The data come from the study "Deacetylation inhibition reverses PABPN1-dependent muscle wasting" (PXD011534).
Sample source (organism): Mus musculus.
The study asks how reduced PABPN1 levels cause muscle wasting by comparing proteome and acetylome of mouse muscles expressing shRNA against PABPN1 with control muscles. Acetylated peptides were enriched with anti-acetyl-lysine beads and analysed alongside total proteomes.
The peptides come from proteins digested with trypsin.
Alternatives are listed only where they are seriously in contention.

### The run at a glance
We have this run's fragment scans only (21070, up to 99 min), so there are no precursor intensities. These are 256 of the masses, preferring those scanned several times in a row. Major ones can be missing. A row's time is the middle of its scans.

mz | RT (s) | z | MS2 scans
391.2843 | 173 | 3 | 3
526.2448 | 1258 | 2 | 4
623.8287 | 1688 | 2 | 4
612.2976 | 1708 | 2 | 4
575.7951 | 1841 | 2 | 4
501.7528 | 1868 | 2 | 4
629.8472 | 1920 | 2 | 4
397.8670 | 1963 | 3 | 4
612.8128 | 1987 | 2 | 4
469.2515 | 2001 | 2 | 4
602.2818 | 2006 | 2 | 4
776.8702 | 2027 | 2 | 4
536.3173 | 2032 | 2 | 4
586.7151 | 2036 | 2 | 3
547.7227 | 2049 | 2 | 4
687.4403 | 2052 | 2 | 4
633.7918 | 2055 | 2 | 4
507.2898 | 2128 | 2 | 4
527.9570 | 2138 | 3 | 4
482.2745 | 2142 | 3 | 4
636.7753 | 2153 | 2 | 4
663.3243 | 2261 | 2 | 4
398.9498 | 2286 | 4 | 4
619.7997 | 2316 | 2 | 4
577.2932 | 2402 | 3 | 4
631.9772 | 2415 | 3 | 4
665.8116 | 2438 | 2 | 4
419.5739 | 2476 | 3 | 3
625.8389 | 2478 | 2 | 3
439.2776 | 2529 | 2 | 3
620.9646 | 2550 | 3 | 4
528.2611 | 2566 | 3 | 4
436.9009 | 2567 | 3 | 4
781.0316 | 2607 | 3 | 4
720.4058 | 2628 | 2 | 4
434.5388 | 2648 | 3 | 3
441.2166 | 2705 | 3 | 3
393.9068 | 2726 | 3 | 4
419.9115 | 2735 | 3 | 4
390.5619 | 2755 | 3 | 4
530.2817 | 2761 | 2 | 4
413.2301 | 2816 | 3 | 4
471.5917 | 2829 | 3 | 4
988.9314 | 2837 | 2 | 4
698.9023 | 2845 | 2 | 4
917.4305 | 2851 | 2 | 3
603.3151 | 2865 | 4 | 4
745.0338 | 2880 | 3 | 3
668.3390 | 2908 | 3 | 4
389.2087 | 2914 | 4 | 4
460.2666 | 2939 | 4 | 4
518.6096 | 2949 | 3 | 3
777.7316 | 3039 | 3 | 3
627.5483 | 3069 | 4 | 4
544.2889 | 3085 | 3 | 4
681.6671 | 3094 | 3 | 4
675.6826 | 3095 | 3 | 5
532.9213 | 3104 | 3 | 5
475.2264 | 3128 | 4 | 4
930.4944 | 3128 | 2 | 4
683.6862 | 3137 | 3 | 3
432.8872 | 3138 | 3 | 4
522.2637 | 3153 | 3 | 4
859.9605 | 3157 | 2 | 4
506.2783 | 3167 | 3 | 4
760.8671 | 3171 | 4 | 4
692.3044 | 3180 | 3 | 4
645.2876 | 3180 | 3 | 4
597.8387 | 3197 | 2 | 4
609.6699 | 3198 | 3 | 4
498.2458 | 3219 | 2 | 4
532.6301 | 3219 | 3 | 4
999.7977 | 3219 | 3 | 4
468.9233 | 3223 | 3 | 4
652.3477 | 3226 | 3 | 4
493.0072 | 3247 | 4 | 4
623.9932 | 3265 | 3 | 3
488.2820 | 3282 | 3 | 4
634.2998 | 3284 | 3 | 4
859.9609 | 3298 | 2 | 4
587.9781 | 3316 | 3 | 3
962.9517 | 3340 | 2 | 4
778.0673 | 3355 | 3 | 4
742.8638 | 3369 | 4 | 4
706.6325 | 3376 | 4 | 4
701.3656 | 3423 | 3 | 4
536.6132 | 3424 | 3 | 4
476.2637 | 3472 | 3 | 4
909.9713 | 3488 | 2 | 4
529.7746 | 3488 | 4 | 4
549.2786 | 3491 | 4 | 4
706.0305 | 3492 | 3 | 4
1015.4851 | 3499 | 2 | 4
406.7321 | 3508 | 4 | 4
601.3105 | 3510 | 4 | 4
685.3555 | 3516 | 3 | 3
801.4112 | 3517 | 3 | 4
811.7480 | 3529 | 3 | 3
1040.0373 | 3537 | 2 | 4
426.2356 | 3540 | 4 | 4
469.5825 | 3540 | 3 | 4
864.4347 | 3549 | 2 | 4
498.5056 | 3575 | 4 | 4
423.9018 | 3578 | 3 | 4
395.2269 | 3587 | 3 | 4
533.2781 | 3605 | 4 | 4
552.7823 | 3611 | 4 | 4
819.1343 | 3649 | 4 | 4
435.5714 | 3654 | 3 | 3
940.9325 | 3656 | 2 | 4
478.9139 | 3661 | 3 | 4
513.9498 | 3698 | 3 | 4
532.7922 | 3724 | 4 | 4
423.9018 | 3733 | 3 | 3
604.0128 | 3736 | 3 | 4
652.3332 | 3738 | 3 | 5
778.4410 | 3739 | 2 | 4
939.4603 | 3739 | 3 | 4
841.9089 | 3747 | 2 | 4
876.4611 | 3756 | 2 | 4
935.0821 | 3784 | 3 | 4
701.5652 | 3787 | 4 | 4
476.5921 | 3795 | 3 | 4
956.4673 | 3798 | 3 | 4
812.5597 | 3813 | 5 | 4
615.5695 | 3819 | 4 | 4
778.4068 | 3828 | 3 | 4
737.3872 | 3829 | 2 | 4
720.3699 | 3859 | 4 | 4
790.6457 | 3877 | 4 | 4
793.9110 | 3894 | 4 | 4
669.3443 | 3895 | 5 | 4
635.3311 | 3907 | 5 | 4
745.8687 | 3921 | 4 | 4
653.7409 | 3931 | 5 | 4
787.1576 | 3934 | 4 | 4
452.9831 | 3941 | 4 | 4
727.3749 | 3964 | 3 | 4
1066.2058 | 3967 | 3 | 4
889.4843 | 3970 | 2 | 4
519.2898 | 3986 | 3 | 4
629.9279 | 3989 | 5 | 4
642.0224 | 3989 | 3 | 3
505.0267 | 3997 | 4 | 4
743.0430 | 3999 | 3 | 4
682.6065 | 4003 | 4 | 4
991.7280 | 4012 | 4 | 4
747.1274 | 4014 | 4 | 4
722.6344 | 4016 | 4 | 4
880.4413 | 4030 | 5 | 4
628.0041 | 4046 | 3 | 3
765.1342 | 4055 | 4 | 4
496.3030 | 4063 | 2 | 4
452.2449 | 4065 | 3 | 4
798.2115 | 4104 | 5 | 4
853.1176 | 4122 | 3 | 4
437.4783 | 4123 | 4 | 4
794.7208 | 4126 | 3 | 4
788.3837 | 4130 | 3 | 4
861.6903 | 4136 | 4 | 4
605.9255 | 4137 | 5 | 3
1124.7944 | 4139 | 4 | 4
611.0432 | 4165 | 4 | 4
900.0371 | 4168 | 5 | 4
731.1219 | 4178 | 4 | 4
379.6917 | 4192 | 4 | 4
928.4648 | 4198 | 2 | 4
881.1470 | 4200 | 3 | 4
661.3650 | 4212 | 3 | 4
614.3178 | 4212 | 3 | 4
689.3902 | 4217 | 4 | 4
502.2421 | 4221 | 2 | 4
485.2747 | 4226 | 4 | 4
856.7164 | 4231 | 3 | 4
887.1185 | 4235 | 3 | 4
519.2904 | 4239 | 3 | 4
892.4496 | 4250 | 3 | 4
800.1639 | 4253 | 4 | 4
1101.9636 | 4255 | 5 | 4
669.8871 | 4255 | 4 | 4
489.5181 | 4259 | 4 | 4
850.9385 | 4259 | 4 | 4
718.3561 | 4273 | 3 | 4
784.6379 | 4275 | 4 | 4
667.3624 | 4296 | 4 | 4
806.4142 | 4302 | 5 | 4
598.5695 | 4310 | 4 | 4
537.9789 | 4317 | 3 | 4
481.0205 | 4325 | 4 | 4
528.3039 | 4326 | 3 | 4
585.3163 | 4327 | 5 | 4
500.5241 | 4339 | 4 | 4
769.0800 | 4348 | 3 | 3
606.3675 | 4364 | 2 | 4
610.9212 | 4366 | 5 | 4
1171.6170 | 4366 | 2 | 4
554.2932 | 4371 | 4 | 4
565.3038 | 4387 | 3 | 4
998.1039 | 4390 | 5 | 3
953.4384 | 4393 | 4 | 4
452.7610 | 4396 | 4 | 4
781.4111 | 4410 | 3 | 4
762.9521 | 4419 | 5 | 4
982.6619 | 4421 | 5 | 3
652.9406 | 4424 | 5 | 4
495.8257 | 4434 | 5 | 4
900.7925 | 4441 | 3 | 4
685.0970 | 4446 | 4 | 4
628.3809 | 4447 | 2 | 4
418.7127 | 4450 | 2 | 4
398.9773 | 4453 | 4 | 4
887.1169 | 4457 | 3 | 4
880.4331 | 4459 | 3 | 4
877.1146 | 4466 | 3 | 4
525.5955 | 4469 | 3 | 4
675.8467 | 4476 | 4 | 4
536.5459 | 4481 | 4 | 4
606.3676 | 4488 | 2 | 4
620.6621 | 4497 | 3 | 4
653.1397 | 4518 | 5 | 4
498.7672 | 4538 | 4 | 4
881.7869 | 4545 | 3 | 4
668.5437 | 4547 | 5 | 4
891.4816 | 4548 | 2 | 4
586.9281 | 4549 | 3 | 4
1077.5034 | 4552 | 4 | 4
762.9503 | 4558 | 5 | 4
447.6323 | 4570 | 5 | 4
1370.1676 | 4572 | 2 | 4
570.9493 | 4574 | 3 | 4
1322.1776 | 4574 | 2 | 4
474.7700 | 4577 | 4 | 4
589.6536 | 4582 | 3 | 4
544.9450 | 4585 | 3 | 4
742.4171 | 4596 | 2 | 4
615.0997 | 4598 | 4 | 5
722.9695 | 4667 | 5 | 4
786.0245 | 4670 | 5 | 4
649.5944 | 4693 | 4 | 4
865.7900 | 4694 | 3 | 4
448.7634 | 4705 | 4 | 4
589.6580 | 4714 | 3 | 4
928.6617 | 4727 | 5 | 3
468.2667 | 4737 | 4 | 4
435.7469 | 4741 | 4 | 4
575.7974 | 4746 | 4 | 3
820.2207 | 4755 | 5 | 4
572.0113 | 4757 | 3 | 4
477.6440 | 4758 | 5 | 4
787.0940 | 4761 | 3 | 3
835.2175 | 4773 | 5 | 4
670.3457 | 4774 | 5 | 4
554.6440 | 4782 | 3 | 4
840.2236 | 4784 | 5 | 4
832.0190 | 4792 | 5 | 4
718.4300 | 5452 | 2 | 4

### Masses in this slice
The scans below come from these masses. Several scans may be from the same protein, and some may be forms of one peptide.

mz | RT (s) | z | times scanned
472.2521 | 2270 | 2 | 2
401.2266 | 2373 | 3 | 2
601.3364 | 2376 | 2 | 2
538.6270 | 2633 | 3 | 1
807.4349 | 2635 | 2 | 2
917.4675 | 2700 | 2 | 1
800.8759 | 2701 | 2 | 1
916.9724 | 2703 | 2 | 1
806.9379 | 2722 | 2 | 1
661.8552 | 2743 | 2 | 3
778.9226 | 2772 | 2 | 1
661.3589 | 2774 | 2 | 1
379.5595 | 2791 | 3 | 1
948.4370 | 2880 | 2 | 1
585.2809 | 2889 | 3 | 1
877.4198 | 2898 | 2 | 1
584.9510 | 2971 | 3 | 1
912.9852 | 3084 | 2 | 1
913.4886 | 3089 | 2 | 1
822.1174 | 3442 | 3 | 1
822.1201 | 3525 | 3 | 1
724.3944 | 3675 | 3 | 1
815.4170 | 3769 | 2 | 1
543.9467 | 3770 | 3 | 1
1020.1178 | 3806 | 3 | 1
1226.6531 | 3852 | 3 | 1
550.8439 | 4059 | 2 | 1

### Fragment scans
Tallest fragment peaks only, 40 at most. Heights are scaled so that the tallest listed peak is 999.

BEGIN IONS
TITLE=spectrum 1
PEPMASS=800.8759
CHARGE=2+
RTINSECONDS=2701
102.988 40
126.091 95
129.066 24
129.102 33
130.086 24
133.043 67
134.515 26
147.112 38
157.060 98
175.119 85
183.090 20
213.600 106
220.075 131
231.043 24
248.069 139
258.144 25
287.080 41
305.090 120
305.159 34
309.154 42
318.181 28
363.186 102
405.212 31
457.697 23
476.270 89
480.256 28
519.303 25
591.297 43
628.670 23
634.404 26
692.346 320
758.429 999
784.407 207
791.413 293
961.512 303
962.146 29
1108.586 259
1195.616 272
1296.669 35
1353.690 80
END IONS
Peak identities: {"y1": 147.11, "y3": 363.19, "y4": 476.27, "y5": 591.30, "y6": 692.35, "y7": 791.41, "y8": 961.51, "y9": 1108.59, "y10": 1195.62, "y11": 1296.67, "y12": 1353.69, "b2": 248.07, "b3": 305.09, "y1-H2O": 129.10, "y1-NH3": 130.09, "y2-H2O": 258.14, "b3-H2O": 287.08, "a1": 133.04, "a2": 220.08, "int FK[+42.0106]": 318.18, "int SFK[+42.0106]": 405.21, "immonium K(ac)-NH3": 126.09}
Sequences that fit:
#1 C[+57.0215]SGTSFK[+42.0106]VTDLSEK: confident

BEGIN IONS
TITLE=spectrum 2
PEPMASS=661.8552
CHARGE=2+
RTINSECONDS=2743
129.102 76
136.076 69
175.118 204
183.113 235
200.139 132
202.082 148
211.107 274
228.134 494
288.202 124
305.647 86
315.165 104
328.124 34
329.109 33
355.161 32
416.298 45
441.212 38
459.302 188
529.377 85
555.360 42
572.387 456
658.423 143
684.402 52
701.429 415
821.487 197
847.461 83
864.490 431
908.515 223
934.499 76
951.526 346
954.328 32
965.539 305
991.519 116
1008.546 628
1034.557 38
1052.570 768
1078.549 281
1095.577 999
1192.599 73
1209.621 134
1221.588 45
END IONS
Peak identities: {"y1": 175.12, "y2": 288.20, "y3": 459.30, "y4": 572.39, "y5": 701.43, "y6": 864.49, "y7": 951.53, "y8": 1008.55, "y9": 1095.58, "y10": 1209.62, "b2": 228.13, "b3": 315.17, "y4-NH3": 555.36, "y5-NH3": 684.40, "y6-NH3": 847.46, "y7-NH3": 934.50, "y8-NH3": 991.52, "y9-NH3": 1078.55, "y10-NH3": 1192.60, "b2-NH3": 211.11, "b4-NH3": 355.16, "b5-H2O": 441.21, "a2": 200.14, "int NS": 202.08, "immonium Y": 136.08}
Sequences that fit:
#1 LNSGSYELK[+43.0058]LR: probable

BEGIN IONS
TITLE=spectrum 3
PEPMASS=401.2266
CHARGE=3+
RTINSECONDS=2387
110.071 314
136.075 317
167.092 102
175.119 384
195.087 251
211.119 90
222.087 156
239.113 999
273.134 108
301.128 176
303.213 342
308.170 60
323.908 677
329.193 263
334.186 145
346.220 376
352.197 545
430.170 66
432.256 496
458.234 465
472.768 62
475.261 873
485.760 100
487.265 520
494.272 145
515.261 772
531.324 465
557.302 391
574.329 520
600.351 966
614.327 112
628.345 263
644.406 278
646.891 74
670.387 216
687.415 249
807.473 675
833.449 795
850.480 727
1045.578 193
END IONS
Peak identities: {"y1": 175.12, "y2": 346.22, "y3": 475.26, "y4": 574.33, "y5": 687.42, "y6": 850.48, "y7^2+": 494.27, "b3": 352.20, "b4": 515.26, "b5": 628.35, "y2-NH3": 329.19, "y3-NH3": 458.23, "y4-NH3": 557.30, "y5-NH3": 670.39, "y6-NH3": 833.45, "y7-NH3^2+": 485.76, "b3-H2O": 334.19, "a4": 487.27, "a5": 600.35, "int TH-CO": 211.12, "int TH": 239.11, "int HY-CO": 273.13, "int HY": 301.13, "immonium H": 110.07, "immonium Y": 136.08}
Sequences that fit:
#1 ITHYIVEK[+43.0058]R: probable

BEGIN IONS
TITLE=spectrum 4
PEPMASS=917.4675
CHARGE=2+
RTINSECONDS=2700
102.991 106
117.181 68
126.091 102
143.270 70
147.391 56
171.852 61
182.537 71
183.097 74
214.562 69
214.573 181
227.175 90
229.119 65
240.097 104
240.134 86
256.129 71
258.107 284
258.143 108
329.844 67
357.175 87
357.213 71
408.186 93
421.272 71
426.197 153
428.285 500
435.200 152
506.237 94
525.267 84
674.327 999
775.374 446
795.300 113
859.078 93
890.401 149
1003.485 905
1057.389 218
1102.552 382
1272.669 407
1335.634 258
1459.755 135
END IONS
Peak identities: {"y3": 435.20, "y4": 506.24, "y6": 674.33, "y7": 775.37, "y8": 890.40, "y9": 1003.49, "y10": 1102.55, "y11": 1272.67, "y2-NH3": 258.14, "b3-H2O": 258.11, "b4-H2O": 357.18, "int LD": 229.12, "int PAA": 240.13, "int SVK[+42.0106]": 357.21, "immonium K(ac)-NH3": 126.09}
Sequences that fit:
#1 SSTVSVK[+42.0106]VLDTPAAC[+57.0215]QK with an M+1 precursor: confident

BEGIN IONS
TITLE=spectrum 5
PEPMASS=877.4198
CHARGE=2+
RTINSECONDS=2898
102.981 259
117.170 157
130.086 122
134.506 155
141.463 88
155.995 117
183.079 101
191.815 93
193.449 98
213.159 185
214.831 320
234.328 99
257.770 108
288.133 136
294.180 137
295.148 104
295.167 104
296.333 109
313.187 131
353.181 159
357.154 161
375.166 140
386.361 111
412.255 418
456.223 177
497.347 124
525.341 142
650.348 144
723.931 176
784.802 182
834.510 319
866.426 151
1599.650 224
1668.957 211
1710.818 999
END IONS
Peak identities: {"y2": 294.18, "b2": 288.13, "b3": 375.17, "y1-NH3": 130.09, "b3-H2O": 357.15, "b4-H2O": 456.22}
Sequences that fit:
#1 TWSVVSHK[+42.0106]C[+57.0215]SGTSFK with an M+1 precursor: possible

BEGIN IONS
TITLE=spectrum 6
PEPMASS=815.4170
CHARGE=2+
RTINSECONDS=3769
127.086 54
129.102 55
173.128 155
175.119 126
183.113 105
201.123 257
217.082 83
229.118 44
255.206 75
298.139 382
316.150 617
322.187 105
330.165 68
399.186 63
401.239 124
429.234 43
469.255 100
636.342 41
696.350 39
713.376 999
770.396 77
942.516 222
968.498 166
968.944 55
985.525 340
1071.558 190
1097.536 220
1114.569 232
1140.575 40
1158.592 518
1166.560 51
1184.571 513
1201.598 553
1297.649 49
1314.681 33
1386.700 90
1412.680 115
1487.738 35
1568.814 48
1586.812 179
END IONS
Peak identities: {"y1": 175.12, "y2": 322.19, "y3": 469.26, "y5": 713.38, "y7": 985.53, "y8": 1114.57, "y9": 1201.60, "y10": 1314.68, "b2": 201.12, "b3": 316.15, "b4": 429.23, "y5-NH3": 696.35, "y7-NH3": 968.50, "y8-NH3": 1097.54, "y9-NH3": 1184.57, "y10-NH3": 1297.65, "y11-NH3": 1412.68, "b2-H2O": 183.11, "b3-H2O": 298.14, "a2": 173.13, "a4": 401.24, "int TD": 217.08, "int DL": 229.12, "int TDL": 330.17}
Sequences that fit:
#1 VTDLSEK[+43.0058]TPFFFR: probable

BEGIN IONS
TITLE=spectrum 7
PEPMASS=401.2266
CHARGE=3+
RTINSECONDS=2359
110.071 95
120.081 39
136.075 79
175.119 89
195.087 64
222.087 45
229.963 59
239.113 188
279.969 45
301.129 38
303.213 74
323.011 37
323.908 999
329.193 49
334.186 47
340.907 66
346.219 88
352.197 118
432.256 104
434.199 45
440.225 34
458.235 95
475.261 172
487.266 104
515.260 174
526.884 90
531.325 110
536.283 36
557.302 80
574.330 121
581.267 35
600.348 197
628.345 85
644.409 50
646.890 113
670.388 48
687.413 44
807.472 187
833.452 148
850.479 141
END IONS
Same precursor as scan 3 and at about the same time. Shared peaks include that scan's b4, b5, y1, y2, y3, y4, y5 and y6.
Peak identities: {"y1": 175.12, "y2": 346.22, "y3": 475.26, "y4": 574.33, "y5": 687.41, "y6": 850.48, "b3": 352.20, "b4": 515.26, "b5": 628.35, "y2-NH3": 329.19, "y3-NH3": 458.24, "y4-NH3": 557.30, "y5-NH3": 670.39, "y6-NH3": 833.45, "y8-NH3^2+": 536.28, "b3-H2O": 334.19, "a4": 487.27, "a5": 600.35, "immonium H": 110.07, "immonium Y": 136.08}
Sequences that fit:
#1 ITHYIVEK[+43.0058]R: probable

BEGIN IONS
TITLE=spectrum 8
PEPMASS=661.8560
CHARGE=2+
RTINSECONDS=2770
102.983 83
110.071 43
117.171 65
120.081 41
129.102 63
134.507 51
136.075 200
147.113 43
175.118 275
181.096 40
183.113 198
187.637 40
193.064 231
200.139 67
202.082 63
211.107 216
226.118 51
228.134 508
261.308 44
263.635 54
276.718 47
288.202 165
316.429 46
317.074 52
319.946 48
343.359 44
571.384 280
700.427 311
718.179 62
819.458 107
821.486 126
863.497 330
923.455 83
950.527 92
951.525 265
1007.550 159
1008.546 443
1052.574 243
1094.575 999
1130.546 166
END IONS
Peak identities: {"y1": 175.12, "y2": 288.20, "y5": 700.43, "y6": 863.50, "y7": 950.53, "y8": 1007.55, "y9": 1094.58, "b2": 228.13, "b2-NH3": 211.11, "a2": 200.14, "int NS": 202.08, "immonium Y": 136.08, "y7 iso1": 951.53, "y8 iso1": 1008.55}
Sequences that fit:
#1 LNSGSYELK[+42.0106]LR with an M+1 precursor: confident

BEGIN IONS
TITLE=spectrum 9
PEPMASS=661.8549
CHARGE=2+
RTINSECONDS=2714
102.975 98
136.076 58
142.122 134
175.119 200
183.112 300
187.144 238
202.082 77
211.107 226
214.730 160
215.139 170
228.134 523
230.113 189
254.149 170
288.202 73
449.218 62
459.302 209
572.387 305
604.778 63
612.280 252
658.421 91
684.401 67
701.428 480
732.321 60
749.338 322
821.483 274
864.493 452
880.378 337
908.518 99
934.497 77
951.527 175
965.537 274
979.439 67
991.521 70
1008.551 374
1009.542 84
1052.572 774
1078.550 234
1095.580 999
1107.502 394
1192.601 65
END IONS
Same precursor as scan 2 and at about the same time. The peaks in common include that scan's y2, y3, y4, y5, y6, y7, y8 and y9.
Peak identities: {"y1": 175.12, "y2": 288.20, "y3": 459.30, "y4": 572.39, "y5": 701.43, "y6": 864.49, "y7": 951.53, "y8": 1008.55, "y9": 1095.58, "b2": 228.13, "y5-NH3": 684.40, "y7-NH3": 934.50, "y8-NH3": 991.52, "y9-NH3": 1078.55, "y10-NH3": 1192.60, "b2-NH3": 211.11, "int NS": 202.08, "immonium Y": 136.08}
Sequences that fit:
#1 LNSGSYELK[+43.0058]LR: probable

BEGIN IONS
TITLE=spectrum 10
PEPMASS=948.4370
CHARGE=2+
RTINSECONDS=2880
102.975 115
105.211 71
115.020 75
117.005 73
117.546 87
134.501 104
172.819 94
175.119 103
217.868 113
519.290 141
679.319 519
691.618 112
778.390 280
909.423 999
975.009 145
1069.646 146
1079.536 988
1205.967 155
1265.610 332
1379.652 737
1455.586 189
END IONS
Peak identities: {"y1": 175.12, "y5": 519.29, "y6": 679.32, "y7": 778.39, "y8": 909.42, "y9": 1079.54, "y10": 1265.61, "y11": 1379.65}
Sequences that fit:
#1 EASQTNWK[+42.0106]MVC[+57.0215]SSVAR: confident

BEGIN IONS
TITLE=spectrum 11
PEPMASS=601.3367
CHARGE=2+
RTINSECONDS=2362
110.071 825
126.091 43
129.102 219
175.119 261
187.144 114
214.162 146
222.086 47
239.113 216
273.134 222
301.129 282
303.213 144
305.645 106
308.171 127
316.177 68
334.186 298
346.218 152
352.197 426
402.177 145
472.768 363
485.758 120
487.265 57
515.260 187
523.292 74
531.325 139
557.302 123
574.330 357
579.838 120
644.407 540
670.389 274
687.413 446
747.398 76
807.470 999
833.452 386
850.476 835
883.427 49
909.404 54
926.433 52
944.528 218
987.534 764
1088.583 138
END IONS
The same neutral mass as scan 3, in a different charge state and at about the same time. Shared peaks include scan 3's b3, b4, y1, y2, y4, y5 and y6.
Peak identities: {"y1": 175.12, "y2": 346.22, "y4": 574.33, "y5": 687.41, "y6": 850.48, "y7": 987.53, "y8": 1088.58, "b3": 352.20, "b4": 515.26, "y4-NH3": 557.30, "y5-NH3": 670.39, "y6-NH3": 833.45, "y7-NH3^2+": 485.76, "b3-H2O": 334.19, "a2": 187.14, "a4": 487.27, "int TH": 239.11, "int HY-CO": 273.13, "int HY": 301.13, "int THY": 402.18, "immonium H": 110.07}
Sequences that fit:
#1 ITHYIVEK[+43.0058]R: probable

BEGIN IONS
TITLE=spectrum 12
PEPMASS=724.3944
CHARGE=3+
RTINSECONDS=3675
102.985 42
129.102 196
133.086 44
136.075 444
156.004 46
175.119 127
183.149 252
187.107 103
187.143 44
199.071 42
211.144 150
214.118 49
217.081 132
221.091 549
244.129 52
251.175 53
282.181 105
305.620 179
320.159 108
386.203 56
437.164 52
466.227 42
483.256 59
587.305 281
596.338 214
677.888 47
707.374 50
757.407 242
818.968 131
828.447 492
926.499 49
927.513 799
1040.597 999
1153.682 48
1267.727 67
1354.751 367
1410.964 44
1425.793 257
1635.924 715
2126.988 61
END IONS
Peak identities: {"y1": 175.12, "y4": 587.31, "y5": 757.41, "y6": 828.45, "y7": 927.51, "y8": 1040.60, "y9": 1153.68, "y10": 1267.73, "y11": 1354.75, "y11^2+": 677.89, "y12": 1425.79, "y14": 1635.92, "y16^2+": 926.50, "b2": 221.09, "b3": 320.16, "int PL-CO": 183.15, "int VS": 187.11, "int SE-H2O": 199.07, "int PL": 211.14, "int SE": 217.08, "int GVS": 244.13, "int PLA": 282.18, "int LASN": 386.20, "int PLASN": 483.26, "int PLASNI": 596.34, "immonium Y": 136.08}
Sequences that fit:
#1 YGVSEPLASNIIVAK[+42.0106]HQFR: probable

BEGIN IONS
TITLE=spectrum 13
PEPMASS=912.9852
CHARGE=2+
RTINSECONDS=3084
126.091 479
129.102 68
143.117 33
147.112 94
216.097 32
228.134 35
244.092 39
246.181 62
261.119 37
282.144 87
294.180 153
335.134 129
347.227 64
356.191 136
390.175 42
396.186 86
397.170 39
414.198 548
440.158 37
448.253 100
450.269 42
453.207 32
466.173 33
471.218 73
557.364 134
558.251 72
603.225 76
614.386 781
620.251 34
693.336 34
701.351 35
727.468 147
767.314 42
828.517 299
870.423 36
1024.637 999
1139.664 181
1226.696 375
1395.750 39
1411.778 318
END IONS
Peak identities: {"y1": 147.11, "y2": 246.18, "y3": 347.23, "y5": 557.36, "y6": 614.39, "y7": 727.47, "y8": 828.52, "y10": 1024.64, "y11": 1139.66, "y12": 1226.70, "y14": 1411.78, "b2": 244.09, "b3": 414.20, "b4": 471.22, "y1-H2O": 129.10, "b3-H2O": 396.19, "b3-NH3": 397.17, "b4-H2O": 453.21, "a2": 216.10, "int K[+42.0106]G": 228.13, "int K[+42.0106]GQ": 356.19, "immonium K(ac)-NH3": 126.09, "immonium K(ac)": 143.12}
Sequences that fit:
#1 NEK[+42.0106]GQSDPVTIGPLTVK: confident

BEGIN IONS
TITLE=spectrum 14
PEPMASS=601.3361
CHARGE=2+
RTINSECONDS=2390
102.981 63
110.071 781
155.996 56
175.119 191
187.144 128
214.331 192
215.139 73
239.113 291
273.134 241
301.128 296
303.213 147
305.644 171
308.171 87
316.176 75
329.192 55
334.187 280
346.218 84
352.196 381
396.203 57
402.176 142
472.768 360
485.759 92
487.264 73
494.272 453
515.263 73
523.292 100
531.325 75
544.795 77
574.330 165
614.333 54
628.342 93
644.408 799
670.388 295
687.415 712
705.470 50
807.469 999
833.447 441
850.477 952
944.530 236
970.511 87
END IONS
The same neutral mass as scan 3, at another charge and at about the same time. The peaks in common include scan 3's b4, b5, y1, y2, y4, y5, y6 and y7^2+.
Peak identities: {"y1": 175.12, "y2": 346.22, "y4": 574.33, "y5": 687.42, "y6": 850.48, "y7^2+": 494.27, "y8^2+": 544.80, "b2": 215.14, "b3": 352.20, "b4": 515.26, "b5": 628.34, "y2-NH3": 329.19, "y5-NH3": 670.39, "y6-NH3": 833.45, "y7-NH3": 970.51, "y7-NH3^2+": 485.76, "b3-H2O": 334.19, "a2": 187.14, "a4": 487.26, "int TH": 239.11, "int HY-CO": 273.13, "int HY": 301.13, "int THY": 402.18, "immonium H": 110.07}
Sequences that fit:
#1 ITHYIVEK[+43.0058]R: probable

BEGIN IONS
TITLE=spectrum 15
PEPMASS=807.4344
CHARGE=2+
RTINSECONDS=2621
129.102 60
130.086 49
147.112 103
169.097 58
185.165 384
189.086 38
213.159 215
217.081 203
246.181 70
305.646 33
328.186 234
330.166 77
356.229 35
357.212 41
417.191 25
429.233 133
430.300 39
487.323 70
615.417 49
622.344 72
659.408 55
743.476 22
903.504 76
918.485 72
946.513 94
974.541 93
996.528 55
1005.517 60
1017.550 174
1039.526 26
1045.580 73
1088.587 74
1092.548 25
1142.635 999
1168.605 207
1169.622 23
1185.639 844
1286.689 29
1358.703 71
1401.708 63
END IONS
Peak identities: none
Sequences that fit: no confident match

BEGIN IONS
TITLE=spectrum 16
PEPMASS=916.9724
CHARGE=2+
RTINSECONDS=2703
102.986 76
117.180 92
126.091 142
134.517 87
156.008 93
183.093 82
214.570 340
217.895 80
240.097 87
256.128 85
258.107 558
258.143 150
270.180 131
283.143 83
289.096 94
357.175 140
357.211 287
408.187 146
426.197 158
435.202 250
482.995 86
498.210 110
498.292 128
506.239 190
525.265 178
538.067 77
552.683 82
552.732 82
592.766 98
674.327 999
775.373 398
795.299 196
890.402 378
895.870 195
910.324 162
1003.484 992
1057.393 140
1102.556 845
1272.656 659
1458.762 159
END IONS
Peak identities: {"y3": 435.20, "y4": 506.24, "y6": 674.33, "y7": 775.37, "y8": 890.40, "y9": 1003.48, "y10": 1102.56, "y11": 1272.66, "y13": 1458.76, "y2-NH3": 258.14, "b3-H2O": 258.11, "b4-H2O": 357.18, "int VK[+42.0106]": 270.18, "int C[+57.0215]Q": 289.10, "int SVK[+42.0106]": 357.21, "int K[+42.0106]VLD": 498.29, "immonium K(ac)-NH3": 126.09}
Sequences that fit:
#1 SSTVSVK[+42.0106]VLDTPAAC[+57.0215]QK: confident

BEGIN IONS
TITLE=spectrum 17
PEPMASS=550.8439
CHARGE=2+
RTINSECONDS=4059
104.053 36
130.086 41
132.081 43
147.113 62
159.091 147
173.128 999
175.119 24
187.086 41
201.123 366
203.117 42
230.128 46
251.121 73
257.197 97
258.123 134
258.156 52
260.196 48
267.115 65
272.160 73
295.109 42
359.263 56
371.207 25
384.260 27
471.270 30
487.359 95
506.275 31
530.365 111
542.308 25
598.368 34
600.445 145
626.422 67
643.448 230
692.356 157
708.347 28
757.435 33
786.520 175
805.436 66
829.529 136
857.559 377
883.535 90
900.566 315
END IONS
Peak identities: {"y1": 147.11, "y2": 260.20, "y3": 359.26, "y4": 530.37, "y5": 643.45, "y6": 829.53, "y7": 900.57, "b2": 201.12, "b3": 272.16, "y1-NH3": 130.09, "y5-NH3": 626.42, "y7-NH3": 883.54, "a2": 173.13, "int AW-CO": 230.13, "int AW": 258.12, "int LAW": 371.21, "int LK[+43.0058]V": 384.26, "int WLK[+43.0058]": 471.27, "int AWLK[+43.0058]": 542.31, "immonium W": 159.09}
Sequences that fit:
#1 SLAWLK[+43.0058]VLK: probable

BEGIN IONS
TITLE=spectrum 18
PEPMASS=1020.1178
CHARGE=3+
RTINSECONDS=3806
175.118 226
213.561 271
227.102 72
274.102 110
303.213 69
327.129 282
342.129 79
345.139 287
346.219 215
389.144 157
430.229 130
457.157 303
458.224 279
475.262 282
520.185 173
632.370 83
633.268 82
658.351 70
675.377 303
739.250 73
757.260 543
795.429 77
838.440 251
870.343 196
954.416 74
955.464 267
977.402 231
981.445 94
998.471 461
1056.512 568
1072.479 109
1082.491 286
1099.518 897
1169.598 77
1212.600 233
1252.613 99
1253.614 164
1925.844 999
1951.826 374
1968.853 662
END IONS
Peak identities: {"y1": 175.12, "y2": 346.22, "y3": 475.26, "y5": 675.38, "y6": 838.44, "y7": 998.47, "y8": 1099.52, "y9": 1212.60, "y17": 1968.85, "b3": 274.10, "b4": 345.14, "b5": 458.22, "b9": 977.40, "y5-NH3": 658.35, "y7-NH3": 981.45, "y8-NH3": 1082.49, "y17-NH3": 1951.83, "b4-H2O": 327.13, "b10-H2O": 1072.48, "a5": 430.23, "int PE": 227.10, "int PED": 342.13, "int SWD": 389.14, "int PEDD": 457.16, "int MSWD": 520.19}
Sequences that fit:
#1 ADSAIMSWDIPEDDGGGEITC[+57.0215]YSIEK[+43.0058]R: probable

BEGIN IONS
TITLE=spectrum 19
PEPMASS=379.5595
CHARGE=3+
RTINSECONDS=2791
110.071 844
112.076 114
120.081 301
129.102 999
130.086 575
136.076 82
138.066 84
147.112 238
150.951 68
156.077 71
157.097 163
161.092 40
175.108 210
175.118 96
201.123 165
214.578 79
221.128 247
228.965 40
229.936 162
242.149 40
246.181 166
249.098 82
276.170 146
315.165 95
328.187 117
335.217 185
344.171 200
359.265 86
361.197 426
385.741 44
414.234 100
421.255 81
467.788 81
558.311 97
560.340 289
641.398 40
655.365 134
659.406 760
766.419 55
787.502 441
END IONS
Peak identities: {"y1": 147.11, "y2": 246.18, "y3": 359.27, "y5": 560.34, "y6": 659.41, "y7": 787.50, "y8^2+": 467.79, "y1-H2O": 129.10, "y1-NH3": 130.09, "y6-H2O": 641.40, "y7-NH3^2+": 385.74, "a2": 175.11, "int SNL": 315.17, "int VSNL": 414.23, "immonium F": 120.08}
Sequences that fit:
#1 TTFKVSNLVK: confident

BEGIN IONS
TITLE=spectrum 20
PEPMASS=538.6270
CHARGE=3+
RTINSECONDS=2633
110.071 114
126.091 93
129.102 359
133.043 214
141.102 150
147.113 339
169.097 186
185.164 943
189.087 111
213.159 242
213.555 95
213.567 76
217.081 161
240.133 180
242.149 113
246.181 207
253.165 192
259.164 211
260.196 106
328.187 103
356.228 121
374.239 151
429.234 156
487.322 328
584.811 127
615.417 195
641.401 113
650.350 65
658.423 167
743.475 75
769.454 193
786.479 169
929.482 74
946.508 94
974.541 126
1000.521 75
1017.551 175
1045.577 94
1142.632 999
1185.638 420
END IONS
Peak identities: {"y1": 147.11, "y2": 246.18, "y3": 374.24, "y4": 487.32, "y5": 658.42, "y6": 786.48, "y7": 946.51, "y8": 1017.55, "y10": 1185.64, "b2": 213.16, "b3": 328.19, "b4": 429.23, "y1-H2O": 129.10, "y3-H2O": 356.23, "y5-NH3": 641.40, "y6-NH3": 769.45, "y7-NH3": 929.48, "y8-NH3": 1000.52, "y10-NH3^2+": 584.81, "b7-H2O": 650.35, "a2": 185.16, "int PA-CO": 141.10, "int PA": 169.10, "int DT-CO": 189.09, "int DT": 217.08, "int PAA": 240.13, "int LQ": 242.15, "immonium C(cam)": 133.04}
Sequences that fit:
#1 VLDTPAAC[+57.0215]QK[+43.0058]LQVK: probable

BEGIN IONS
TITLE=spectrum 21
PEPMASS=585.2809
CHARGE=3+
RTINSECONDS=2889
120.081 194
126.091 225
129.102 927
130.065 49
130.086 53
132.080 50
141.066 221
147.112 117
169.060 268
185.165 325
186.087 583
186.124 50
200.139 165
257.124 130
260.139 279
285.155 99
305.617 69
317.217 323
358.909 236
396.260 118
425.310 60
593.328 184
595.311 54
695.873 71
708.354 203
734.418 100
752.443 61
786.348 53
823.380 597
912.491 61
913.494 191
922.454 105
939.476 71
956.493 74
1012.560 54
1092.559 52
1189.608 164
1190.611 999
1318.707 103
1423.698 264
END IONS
Peak identities: {"y1": 147.11, "y7": 786.35, "y1-H2O": 129.10, "y1-NH3": 130.09, "a2": 260.14, "immonium F": 120.08, "immonium K(ac)-NH3": 126.09}
Sequences that fit:
#1 TWSVVSHK[+42.0106]C[+57.0215]SGTSFK with an M+1 precursor: possible

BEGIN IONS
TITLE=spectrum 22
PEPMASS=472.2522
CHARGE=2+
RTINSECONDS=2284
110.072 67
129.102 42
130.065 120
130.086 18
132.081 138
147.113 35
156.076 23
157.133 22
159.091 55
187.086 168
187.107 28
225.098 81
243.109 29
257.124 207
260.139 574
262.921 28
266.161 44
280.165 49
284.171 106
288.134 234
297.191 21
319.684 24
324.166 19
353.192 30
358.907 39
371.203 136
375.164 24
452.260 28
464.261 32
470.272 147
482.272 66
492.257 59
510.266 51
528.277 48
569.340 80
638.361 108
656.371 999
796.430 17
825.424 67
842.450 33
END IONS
Peak identities: {"y1": 147.11, "y2": 284.17, "y3": 371.20, "y4": 470.27, "y5": 569.34, "y6": 656.37, "y7": 842.45, "b2": 288.13, "b3": 375.16, "y1-H2O": 129.10, "y1-NH3": 130.09, "y2-H2O": 266.16, "y3-H2O": 353.19, "y4-H2O": 452.26, "y6-H2O": 638.36, "y6-H2O^2+": 319.68, "y7-NH3": 825.42, "a2": 260.14, "int SV": 187.11, "int SH": 225.10, "int VSH": 324.17, "immonium H": 110.07, "immonium W": 159.09}
Sequences that fit:
#1 TWSVVSHK: confident

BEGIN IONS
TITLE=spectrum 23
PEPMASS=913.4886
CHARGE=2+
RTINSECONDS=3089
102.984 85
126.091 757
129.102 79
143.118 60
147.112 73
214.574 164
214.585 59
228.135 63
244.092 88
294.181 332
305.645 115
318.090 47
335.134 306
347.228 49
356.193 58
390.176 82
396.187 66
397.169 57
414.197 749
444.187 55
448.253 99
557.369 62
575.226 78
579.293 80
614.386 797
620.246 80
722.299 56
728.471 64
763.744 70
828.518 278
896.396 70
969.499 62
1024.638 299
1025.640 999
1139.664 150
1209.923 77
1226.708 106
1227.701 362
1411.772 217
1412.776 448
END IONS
Peak identities: {"y1": 147.11, "y3": 347.23, "y5": 557.37, "y6": 614.39, "y8": 828.52, "y10": 1024.64, "y11": 1139.66, "y14": 1411.77, "b2": 244.09, "b3": 414.20, "y1-H2O": 129.10, "b3-H2O": 396.19, "b3-NH3": 397.17, "int K[+42.0106]GQ": 356.19, "immonium K(ac)-NH3": 126.09, "immonium K(ac)": 143.12, "y10 iso1": 1025.64, "y14 iso1": 1412.78}
Sequences that fit:
#1 NEK[+42.0106]GQSDPVTIGPLTVK with an M+1 precursor: confident

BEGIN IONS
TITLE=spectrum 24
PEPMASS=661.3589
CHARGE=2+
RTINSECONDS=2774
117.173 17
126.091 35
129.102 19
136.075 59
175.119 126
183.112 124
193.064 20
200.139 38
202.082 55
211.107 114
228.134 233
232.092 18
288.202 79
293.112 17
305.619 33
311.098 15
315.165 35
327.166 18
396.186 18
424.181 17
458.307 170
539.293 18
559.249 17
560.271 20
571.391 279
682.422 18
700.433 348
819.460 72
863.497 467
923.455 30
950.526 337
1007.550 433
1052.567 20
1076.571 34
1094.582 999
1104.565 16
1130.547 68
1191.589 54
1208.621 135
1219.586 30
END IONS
Relative to scan 9, the neutral mass is about 0.99 Da lighter. Recurring here: that scan's b2, y1 and y2. Shifted by that mass: that scan's y3 to 458.31, y4 to 571.39, y5 to 700.43, y6 to 863.50, y7 to 950.53.
Peak identities: {"y1": 175.12, "y2": 288.20, "y3": 458.31, "y4": 571.39, "y5": 700.43, "y6": 863.50, "y7": 950.53, "y8": 1007.55, "y9": 1094.58, "y10": 1208.62, "b2": 228.13, "b3": 315.17, "y5-H2O": 682.42, "y9-H2O": 1076.57, "y10-NH3": 1191.59, "b2-NH3": 211.11, "a2": 200.14, "int NS": 202.08, "int SGS": 232.09, "int YE": 293.11, "immonium K(ac)-NH3": 126.09, "immonium Y": 136.08}
Sequences that fit:
#1 LNSGSYELK[+42.0106]LR: confident

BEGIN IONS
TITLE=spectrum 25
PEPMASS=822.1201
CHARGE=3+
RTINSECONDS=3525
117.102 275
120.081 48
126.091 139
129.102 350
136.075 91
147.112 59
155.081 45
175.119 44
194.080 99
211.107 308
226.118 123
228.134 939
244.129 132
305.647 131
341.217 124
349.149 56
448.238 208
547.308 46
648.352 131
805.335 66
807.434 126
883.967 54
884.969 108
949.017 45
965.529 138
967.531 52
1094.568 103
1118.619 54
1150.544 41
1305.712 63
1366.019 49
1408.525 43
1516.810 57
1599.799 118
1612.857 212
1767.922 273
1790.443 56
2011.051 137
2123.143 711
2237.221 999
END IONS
Peak identities: {"y1": 147.11, "y4": 448.24, "y5": 547.31, "y6": 648.35, "y8": 965.53, "y9": 1094.57, "y15": 1612.86, "y17^2+": 883.97, "y20": 2123.14, "y21^2+": 1118.62, "b2": 228.13, "b3": 341.22, "y1-H2O": 129.10, "b2-NH3": 211.11, "int PG": 155.08, "int DK": 244.13, "immonium F": 120.08, "immonium K(ac)-NH3": 126.09}
Sequences that fit:
#1 VQILDKPGPPGGPIEFK[+42.0106]TVTAEK with an M+1 precursor: probable

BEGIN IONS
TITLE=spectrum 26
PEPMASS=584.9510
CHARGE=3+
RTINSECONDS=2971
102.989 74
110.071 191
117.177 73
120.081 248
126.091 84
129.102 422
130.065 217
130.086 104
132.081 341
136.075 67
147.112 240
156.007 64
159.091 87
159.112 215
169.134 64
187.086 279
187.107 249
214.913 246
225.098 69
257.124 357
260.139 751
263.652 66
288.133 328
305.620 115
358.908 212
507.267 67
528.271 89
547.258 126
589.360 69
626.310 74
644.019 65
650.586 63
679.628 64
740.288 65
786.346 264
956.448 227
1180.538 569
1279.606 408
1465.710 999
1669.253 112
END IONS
Relative to scan 22, the neutral mass is about 809.34 Da heavier. Shared peaks include scan 22's b2 and y1. Shifted by that mass: scan 22's y3 to 1180.54 (y10 here), y4 to 1279.61 (y11 here), y6 to 1465.71 (y13 here).
Peak identities: {"y1": 147.11, "y6": 626.31, "y7": 786.35, "y8": 956.45, "y9^2+": 547.26, "y10": 1180.54, "y11": 1279.61, "y13": 1465.71, "b2": 288.13, "y1-H2O": 129.10, "y1-NH3": 130.09, "a2": 260.14, "int SV-CO": 159.11, "int SV": 187.11, "int SH": 225.10, "immonium H": 110.07, "immonium F": 120.08, "immonium K(ac)-NH3": 126.09, "immonium W": 159.09}
Sequences that fit:
#1 TWSVVSHK[+42.0106]C[+57.0215]SGTSFK: confident

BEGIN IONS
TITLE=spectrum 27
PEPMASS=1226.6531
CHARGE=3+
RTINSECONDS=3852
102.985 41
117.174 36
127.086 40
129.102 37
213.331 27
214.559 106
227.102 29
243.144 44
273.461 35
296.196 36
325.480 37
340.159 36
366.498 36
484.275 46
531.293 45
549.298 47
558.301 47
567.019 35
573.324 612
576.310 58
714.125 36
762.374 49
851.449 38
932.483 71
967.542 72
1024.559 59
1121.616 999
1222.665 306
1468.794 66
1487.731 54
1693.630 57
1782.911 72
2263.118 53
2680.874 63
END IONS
Peak identities: {"y5": 573.32, "y9": 967.54, "y9^2+": 484.28, "y10": 1024.56, "y11": 1121.62, "y12": 1222.67, "y14": 1468.79, "b5": 576.31, "b9": 932.48, "b14": 1487.73, "b17": 1782.91, "y1-H2O": 129.10, "b5-H2O": 558.30, "int EP": 227.10, "int NK": 243.14, "int PVV": 296.20, "int PGPPSI": 549.30}
Sequences that fit:
#1 AVNKYGIGEPLESEPVVAK[+42.0106]NAFVTPGPPSIPEVTK with an M+1 precursor: probable

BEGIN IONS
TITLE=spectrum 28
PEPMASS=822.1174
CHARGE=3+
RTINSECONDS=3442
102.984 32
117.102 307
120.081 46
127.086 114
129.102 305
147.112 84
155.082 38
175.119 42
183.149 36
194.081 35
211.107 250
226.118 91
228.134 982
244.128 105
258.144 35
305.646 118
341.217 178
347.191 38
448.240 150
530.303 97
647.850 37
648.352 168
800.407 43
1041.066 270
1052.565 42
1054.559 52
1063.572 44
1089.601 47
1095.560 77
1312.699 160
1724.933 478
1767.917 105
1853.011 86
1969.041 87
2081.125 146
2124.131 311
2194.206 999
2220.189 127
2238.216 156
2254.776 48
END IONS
Peak identities: {"y1": 147.11, "y3": 347.19, "y4": 448.24, "y6": 648.35, "y9": 1095.56, "y17": 1767.92, "y20": 2124.13, "b2": 228.13, "b3": 341.22, "y1-H2O": 129.10, "y2-H2O": 258.14, "y21-NH3": 2220.19, "b2-NH3": 211.11, "immonium F": 120.08}
Sequences that fit:
#1 VQILDKPGPPGGPIEFK[+43.0058]TVTAEK: unlikely
#2 VQILDK[+43.0058]PGPPGGPIEFKTVTAEK: unlikely
Same sequence; the site is what is uncertain.

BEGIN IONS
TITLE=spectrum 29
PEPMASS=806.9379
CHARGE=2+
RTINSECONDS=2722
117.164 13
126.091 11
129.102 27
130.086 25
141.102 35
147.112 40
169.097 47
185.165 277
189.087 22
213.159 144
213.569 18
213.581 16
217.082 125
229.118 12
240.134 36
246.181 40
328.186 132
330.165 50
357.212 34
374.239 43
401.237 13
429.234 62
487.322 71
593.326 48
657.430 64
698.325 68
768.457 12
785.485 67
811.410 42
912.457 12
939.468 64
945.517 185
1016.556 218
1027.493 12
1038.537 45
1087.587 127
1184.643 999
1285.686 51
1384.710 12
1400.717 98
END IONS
Relative to scan 20, this peptide measures about 1.00 Da lighter. The peaks in common include scan 20's b2, b3, b4, y1, y2, y3 and y4. Shifted by that mass: scan 20's y5 to 657.43, y6 to 785.49, y7 to 945.52, y8 to 1016.56, y10 to 1184.64.
Peak identities: {"y1": 147.11, "y2": 246.18, "y3": 374.24, "y4": 487.32, "y5": 657.43, "y6": 785.49, "y7": 945.52, "y8": 1016.56, "y9": 1087.59, "y10": 1184.64, "y11": 1285.69, "y12": 1400.72, "b2": 213.16, "b3": 328.19, "b4": 429.23, "y1-H2O": 129.10, "y1-NH3": 130.09, "y3-NH3": 357.21, "y6-NH3": 768.46, "a2": 185.17, "a4": 401.24, "int PA-CO": 141.10, "int PA": 169.10, "int DT-CO": 189.09, "int DT": 217.08, "int LD": 229.12, "int PAA": 240.13, "int LDT": 330.17, "int PAAC[+57.0215]QK[+42.0106]": 698.33, "immonium K(ac)-NH3": 126.09}
Sequences that fit:
#1 VLDTPAAC[+57.0215]QK[+42.0106]LQVK: confident

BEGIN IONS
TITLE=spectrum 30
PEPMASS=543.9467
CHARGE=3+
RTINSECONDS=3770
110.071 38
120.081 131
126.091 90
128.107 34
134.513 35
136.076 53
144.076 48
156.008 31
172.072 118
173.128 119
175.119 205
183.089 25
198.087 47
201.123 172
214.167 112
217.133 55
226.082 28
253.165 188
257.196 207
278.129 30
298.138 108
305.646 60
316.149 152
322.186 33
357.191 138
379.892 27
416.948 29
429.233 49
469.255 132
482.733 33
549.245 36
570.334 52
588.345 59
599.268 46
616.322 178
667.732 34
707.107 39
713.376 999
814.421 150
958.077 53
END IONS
Peak identities: {"y1": 175.12, "y2": 322.19, "y3": 469.26, "y4": 616.32, "y5": 713.38, "y5^2+": 357.19, "y6": 814.42, "b2": 201.12, "b3": 316.15, "b4": 429.23, "b3-H2O": 298.14, "a2": 173.13, "immonium F": 120.08, "immonium K(ac)-NH3": 126.09}
Sequences that fit:
#1 VTDLSEK[+42.0106]TPFFFR with an M+1 precursor: confident

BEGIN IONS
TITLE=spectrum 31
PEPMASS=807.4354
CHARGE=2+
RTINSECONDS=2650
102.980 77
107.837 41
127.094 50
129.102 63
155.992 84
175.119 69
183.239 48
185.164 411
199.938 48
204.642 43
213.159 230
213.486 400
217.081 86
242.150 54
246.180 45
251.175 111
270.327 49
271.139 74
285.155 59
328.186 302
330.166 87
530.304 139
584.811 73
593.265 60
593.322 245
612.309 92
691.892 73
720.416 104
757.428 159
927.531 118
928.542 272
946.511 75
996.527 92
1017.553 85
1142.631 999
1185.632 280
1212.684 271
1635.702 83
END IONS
Peak identities: {"y2": 246.18, "y7": 946.51, "y8": 1017.55, "y10": 1185.63, "y10^2+": 593.32, "b2": 213.16, "b3": 328.19, "y1-H2O": 129.10, "y10-NH3^2+": 584.81, "b11-NH3^2+": 612.31, "a2": 185.16, "int LDT": 330.17}
Sequences that fit:
#1 VLDTPAAC[+57.0215]QK[+43.0058]LQVK: possible

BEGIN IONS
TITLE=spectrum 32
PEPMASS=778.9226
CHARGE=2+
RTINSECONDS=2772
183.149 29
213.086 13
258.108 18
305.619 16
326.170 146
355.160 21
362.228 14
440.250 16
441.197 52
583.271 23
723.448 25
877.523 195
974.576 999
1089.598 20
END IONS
Peak identities: {"y6": 723.45, "y8": 877.52, "y9": 974.58, "y10": 1089.60, "b3": 258.11, "b4": 355.16, "b6": 583.27, "int DP": 213.09, "int DPI": 326.17, "int DPID": 441.20}
Sequences that fit:
#1 AADPIDPPGPPAK[+42.0106]IR: probable

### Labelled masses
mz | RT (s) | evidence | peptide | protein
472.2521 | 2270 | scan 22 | TWSVVSHK | Ttn
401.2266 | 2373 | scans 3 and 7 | ITHYIVEK[+43.0058]R | Ttn
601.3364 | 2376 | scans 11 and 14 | ITHYIVEK[+43.0058]R | Ttn
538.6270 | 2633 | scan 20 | VLDTPAAC[+57.0215]QK[+43.0058]LQVK | Ttn
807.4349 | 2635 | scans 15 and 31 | VLDTPAAC[+57.0215]QK[+43.0058]LQVK (only a guess) | Ttn, if the peptide is right
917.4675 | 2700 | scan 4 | SSTVSVK[+42.0106]VLDTPAAC[+57.0215]QK with an M+1 precursor | Ttn
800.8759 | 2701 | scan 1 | C[+57.0215]SGTSFK[+42.0106]VTDLSEK | Ttn
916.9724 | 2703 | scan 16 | SSTVSVK[+42.0106]VLDTPAAC[+57.0215]QK | Ttn
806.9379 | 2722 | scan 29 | VLDTPAAC[+57.0215]QK[+42.0106]LQVK | Ttn
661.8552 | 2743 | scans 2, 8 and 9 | LNSGSYELK[+42.0106]LR with an M+1 precursor | Ttn
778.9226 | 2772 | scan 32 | AADPIDPPGPPAK[+42.0106]IR | Ttn
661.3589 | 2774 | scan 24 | LNSGSYELK[+42.0106]LR | Ttn
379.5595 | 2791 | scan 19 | TTFKVSNLVK | Ttn
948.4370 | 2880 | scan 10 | EASQTNWK[+42.0106]MVC[+57.0215]SSVAR | Ttn
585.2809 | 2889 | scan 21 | TWSVVSHK[+42.0106]C[+57.0215]SGTSFK with an M+1 precursor (uncertain) | Ttn, if the peptide is right
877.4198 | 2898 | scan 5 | TWSVVSHK[+42.0106]C[+57.0215]SGTSFK with an M+1 precursor (uncertain) | Ttn, if the peptide is right
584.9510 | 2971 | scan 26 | TWSVVSHK[+42.0106]C[+57.0215]SGTSFK | Ttn
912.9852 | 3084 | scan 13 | NEK[+42.0106]GQSDPVTIGPLTVK | Ttn
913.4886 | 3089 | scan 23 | NEK[+42.0106]GQSDPVTIGPLTVK with an M+1 precursor | Ttn
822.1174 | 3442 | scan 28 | VQILDKPGPPGGPIEFK[+43.0058]TVTAEK (only a guess) | Ttn, if the peptide is right
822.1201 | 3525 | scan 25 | VQILDKPGPPGGPIEFK[+42.0106]TVTAEK with an M+1 precursor | Ttn
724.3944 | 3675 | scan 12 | YGVSEPLASNIIVAK[+42.0106]HQFR | Ttn
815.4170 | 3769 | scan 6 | VTDLSEK[+43.0058]TPFFFR | Ttn
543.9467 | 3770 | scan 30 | VTDLSEK[+42.0106]TPFFFR with an M+1 precursor | Ttn
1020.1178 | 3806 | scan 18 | ADSAIMSWDIPEDDGGGEITC[+57.0215]YSIEK[+43.0058]R | Ttn
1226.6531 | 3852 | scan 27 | AVNKYGIGEPLESEPVVAK[+42.0106]NAFVTPGPPSIPEVTK with an M+1 precursor | Ttn
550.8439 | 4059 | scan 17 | SLAWLK[+43.0058]VLK | Ttn

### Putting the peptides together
- Scans 1, 2, 3, 4, 6, 7, 8, 9, 10, 11, 12, 13, 14, 16, 17, 18, 19, 20, 22, 23, 24, 25, 26, 27, 29, 30 and 32: 17 peptides of Titin (Ttn, A2ASS6). These scans cover residues 28727-28737, 28749-28771, 28787-28795, 28831-28865, 28898-28906, 28949-28963, 29144-29164, 29200-29227, 29328-29344, 29460-29512 and 29526-29544 of its 35213 residues. Scans 5, 21, 28 and 31 may belong here too.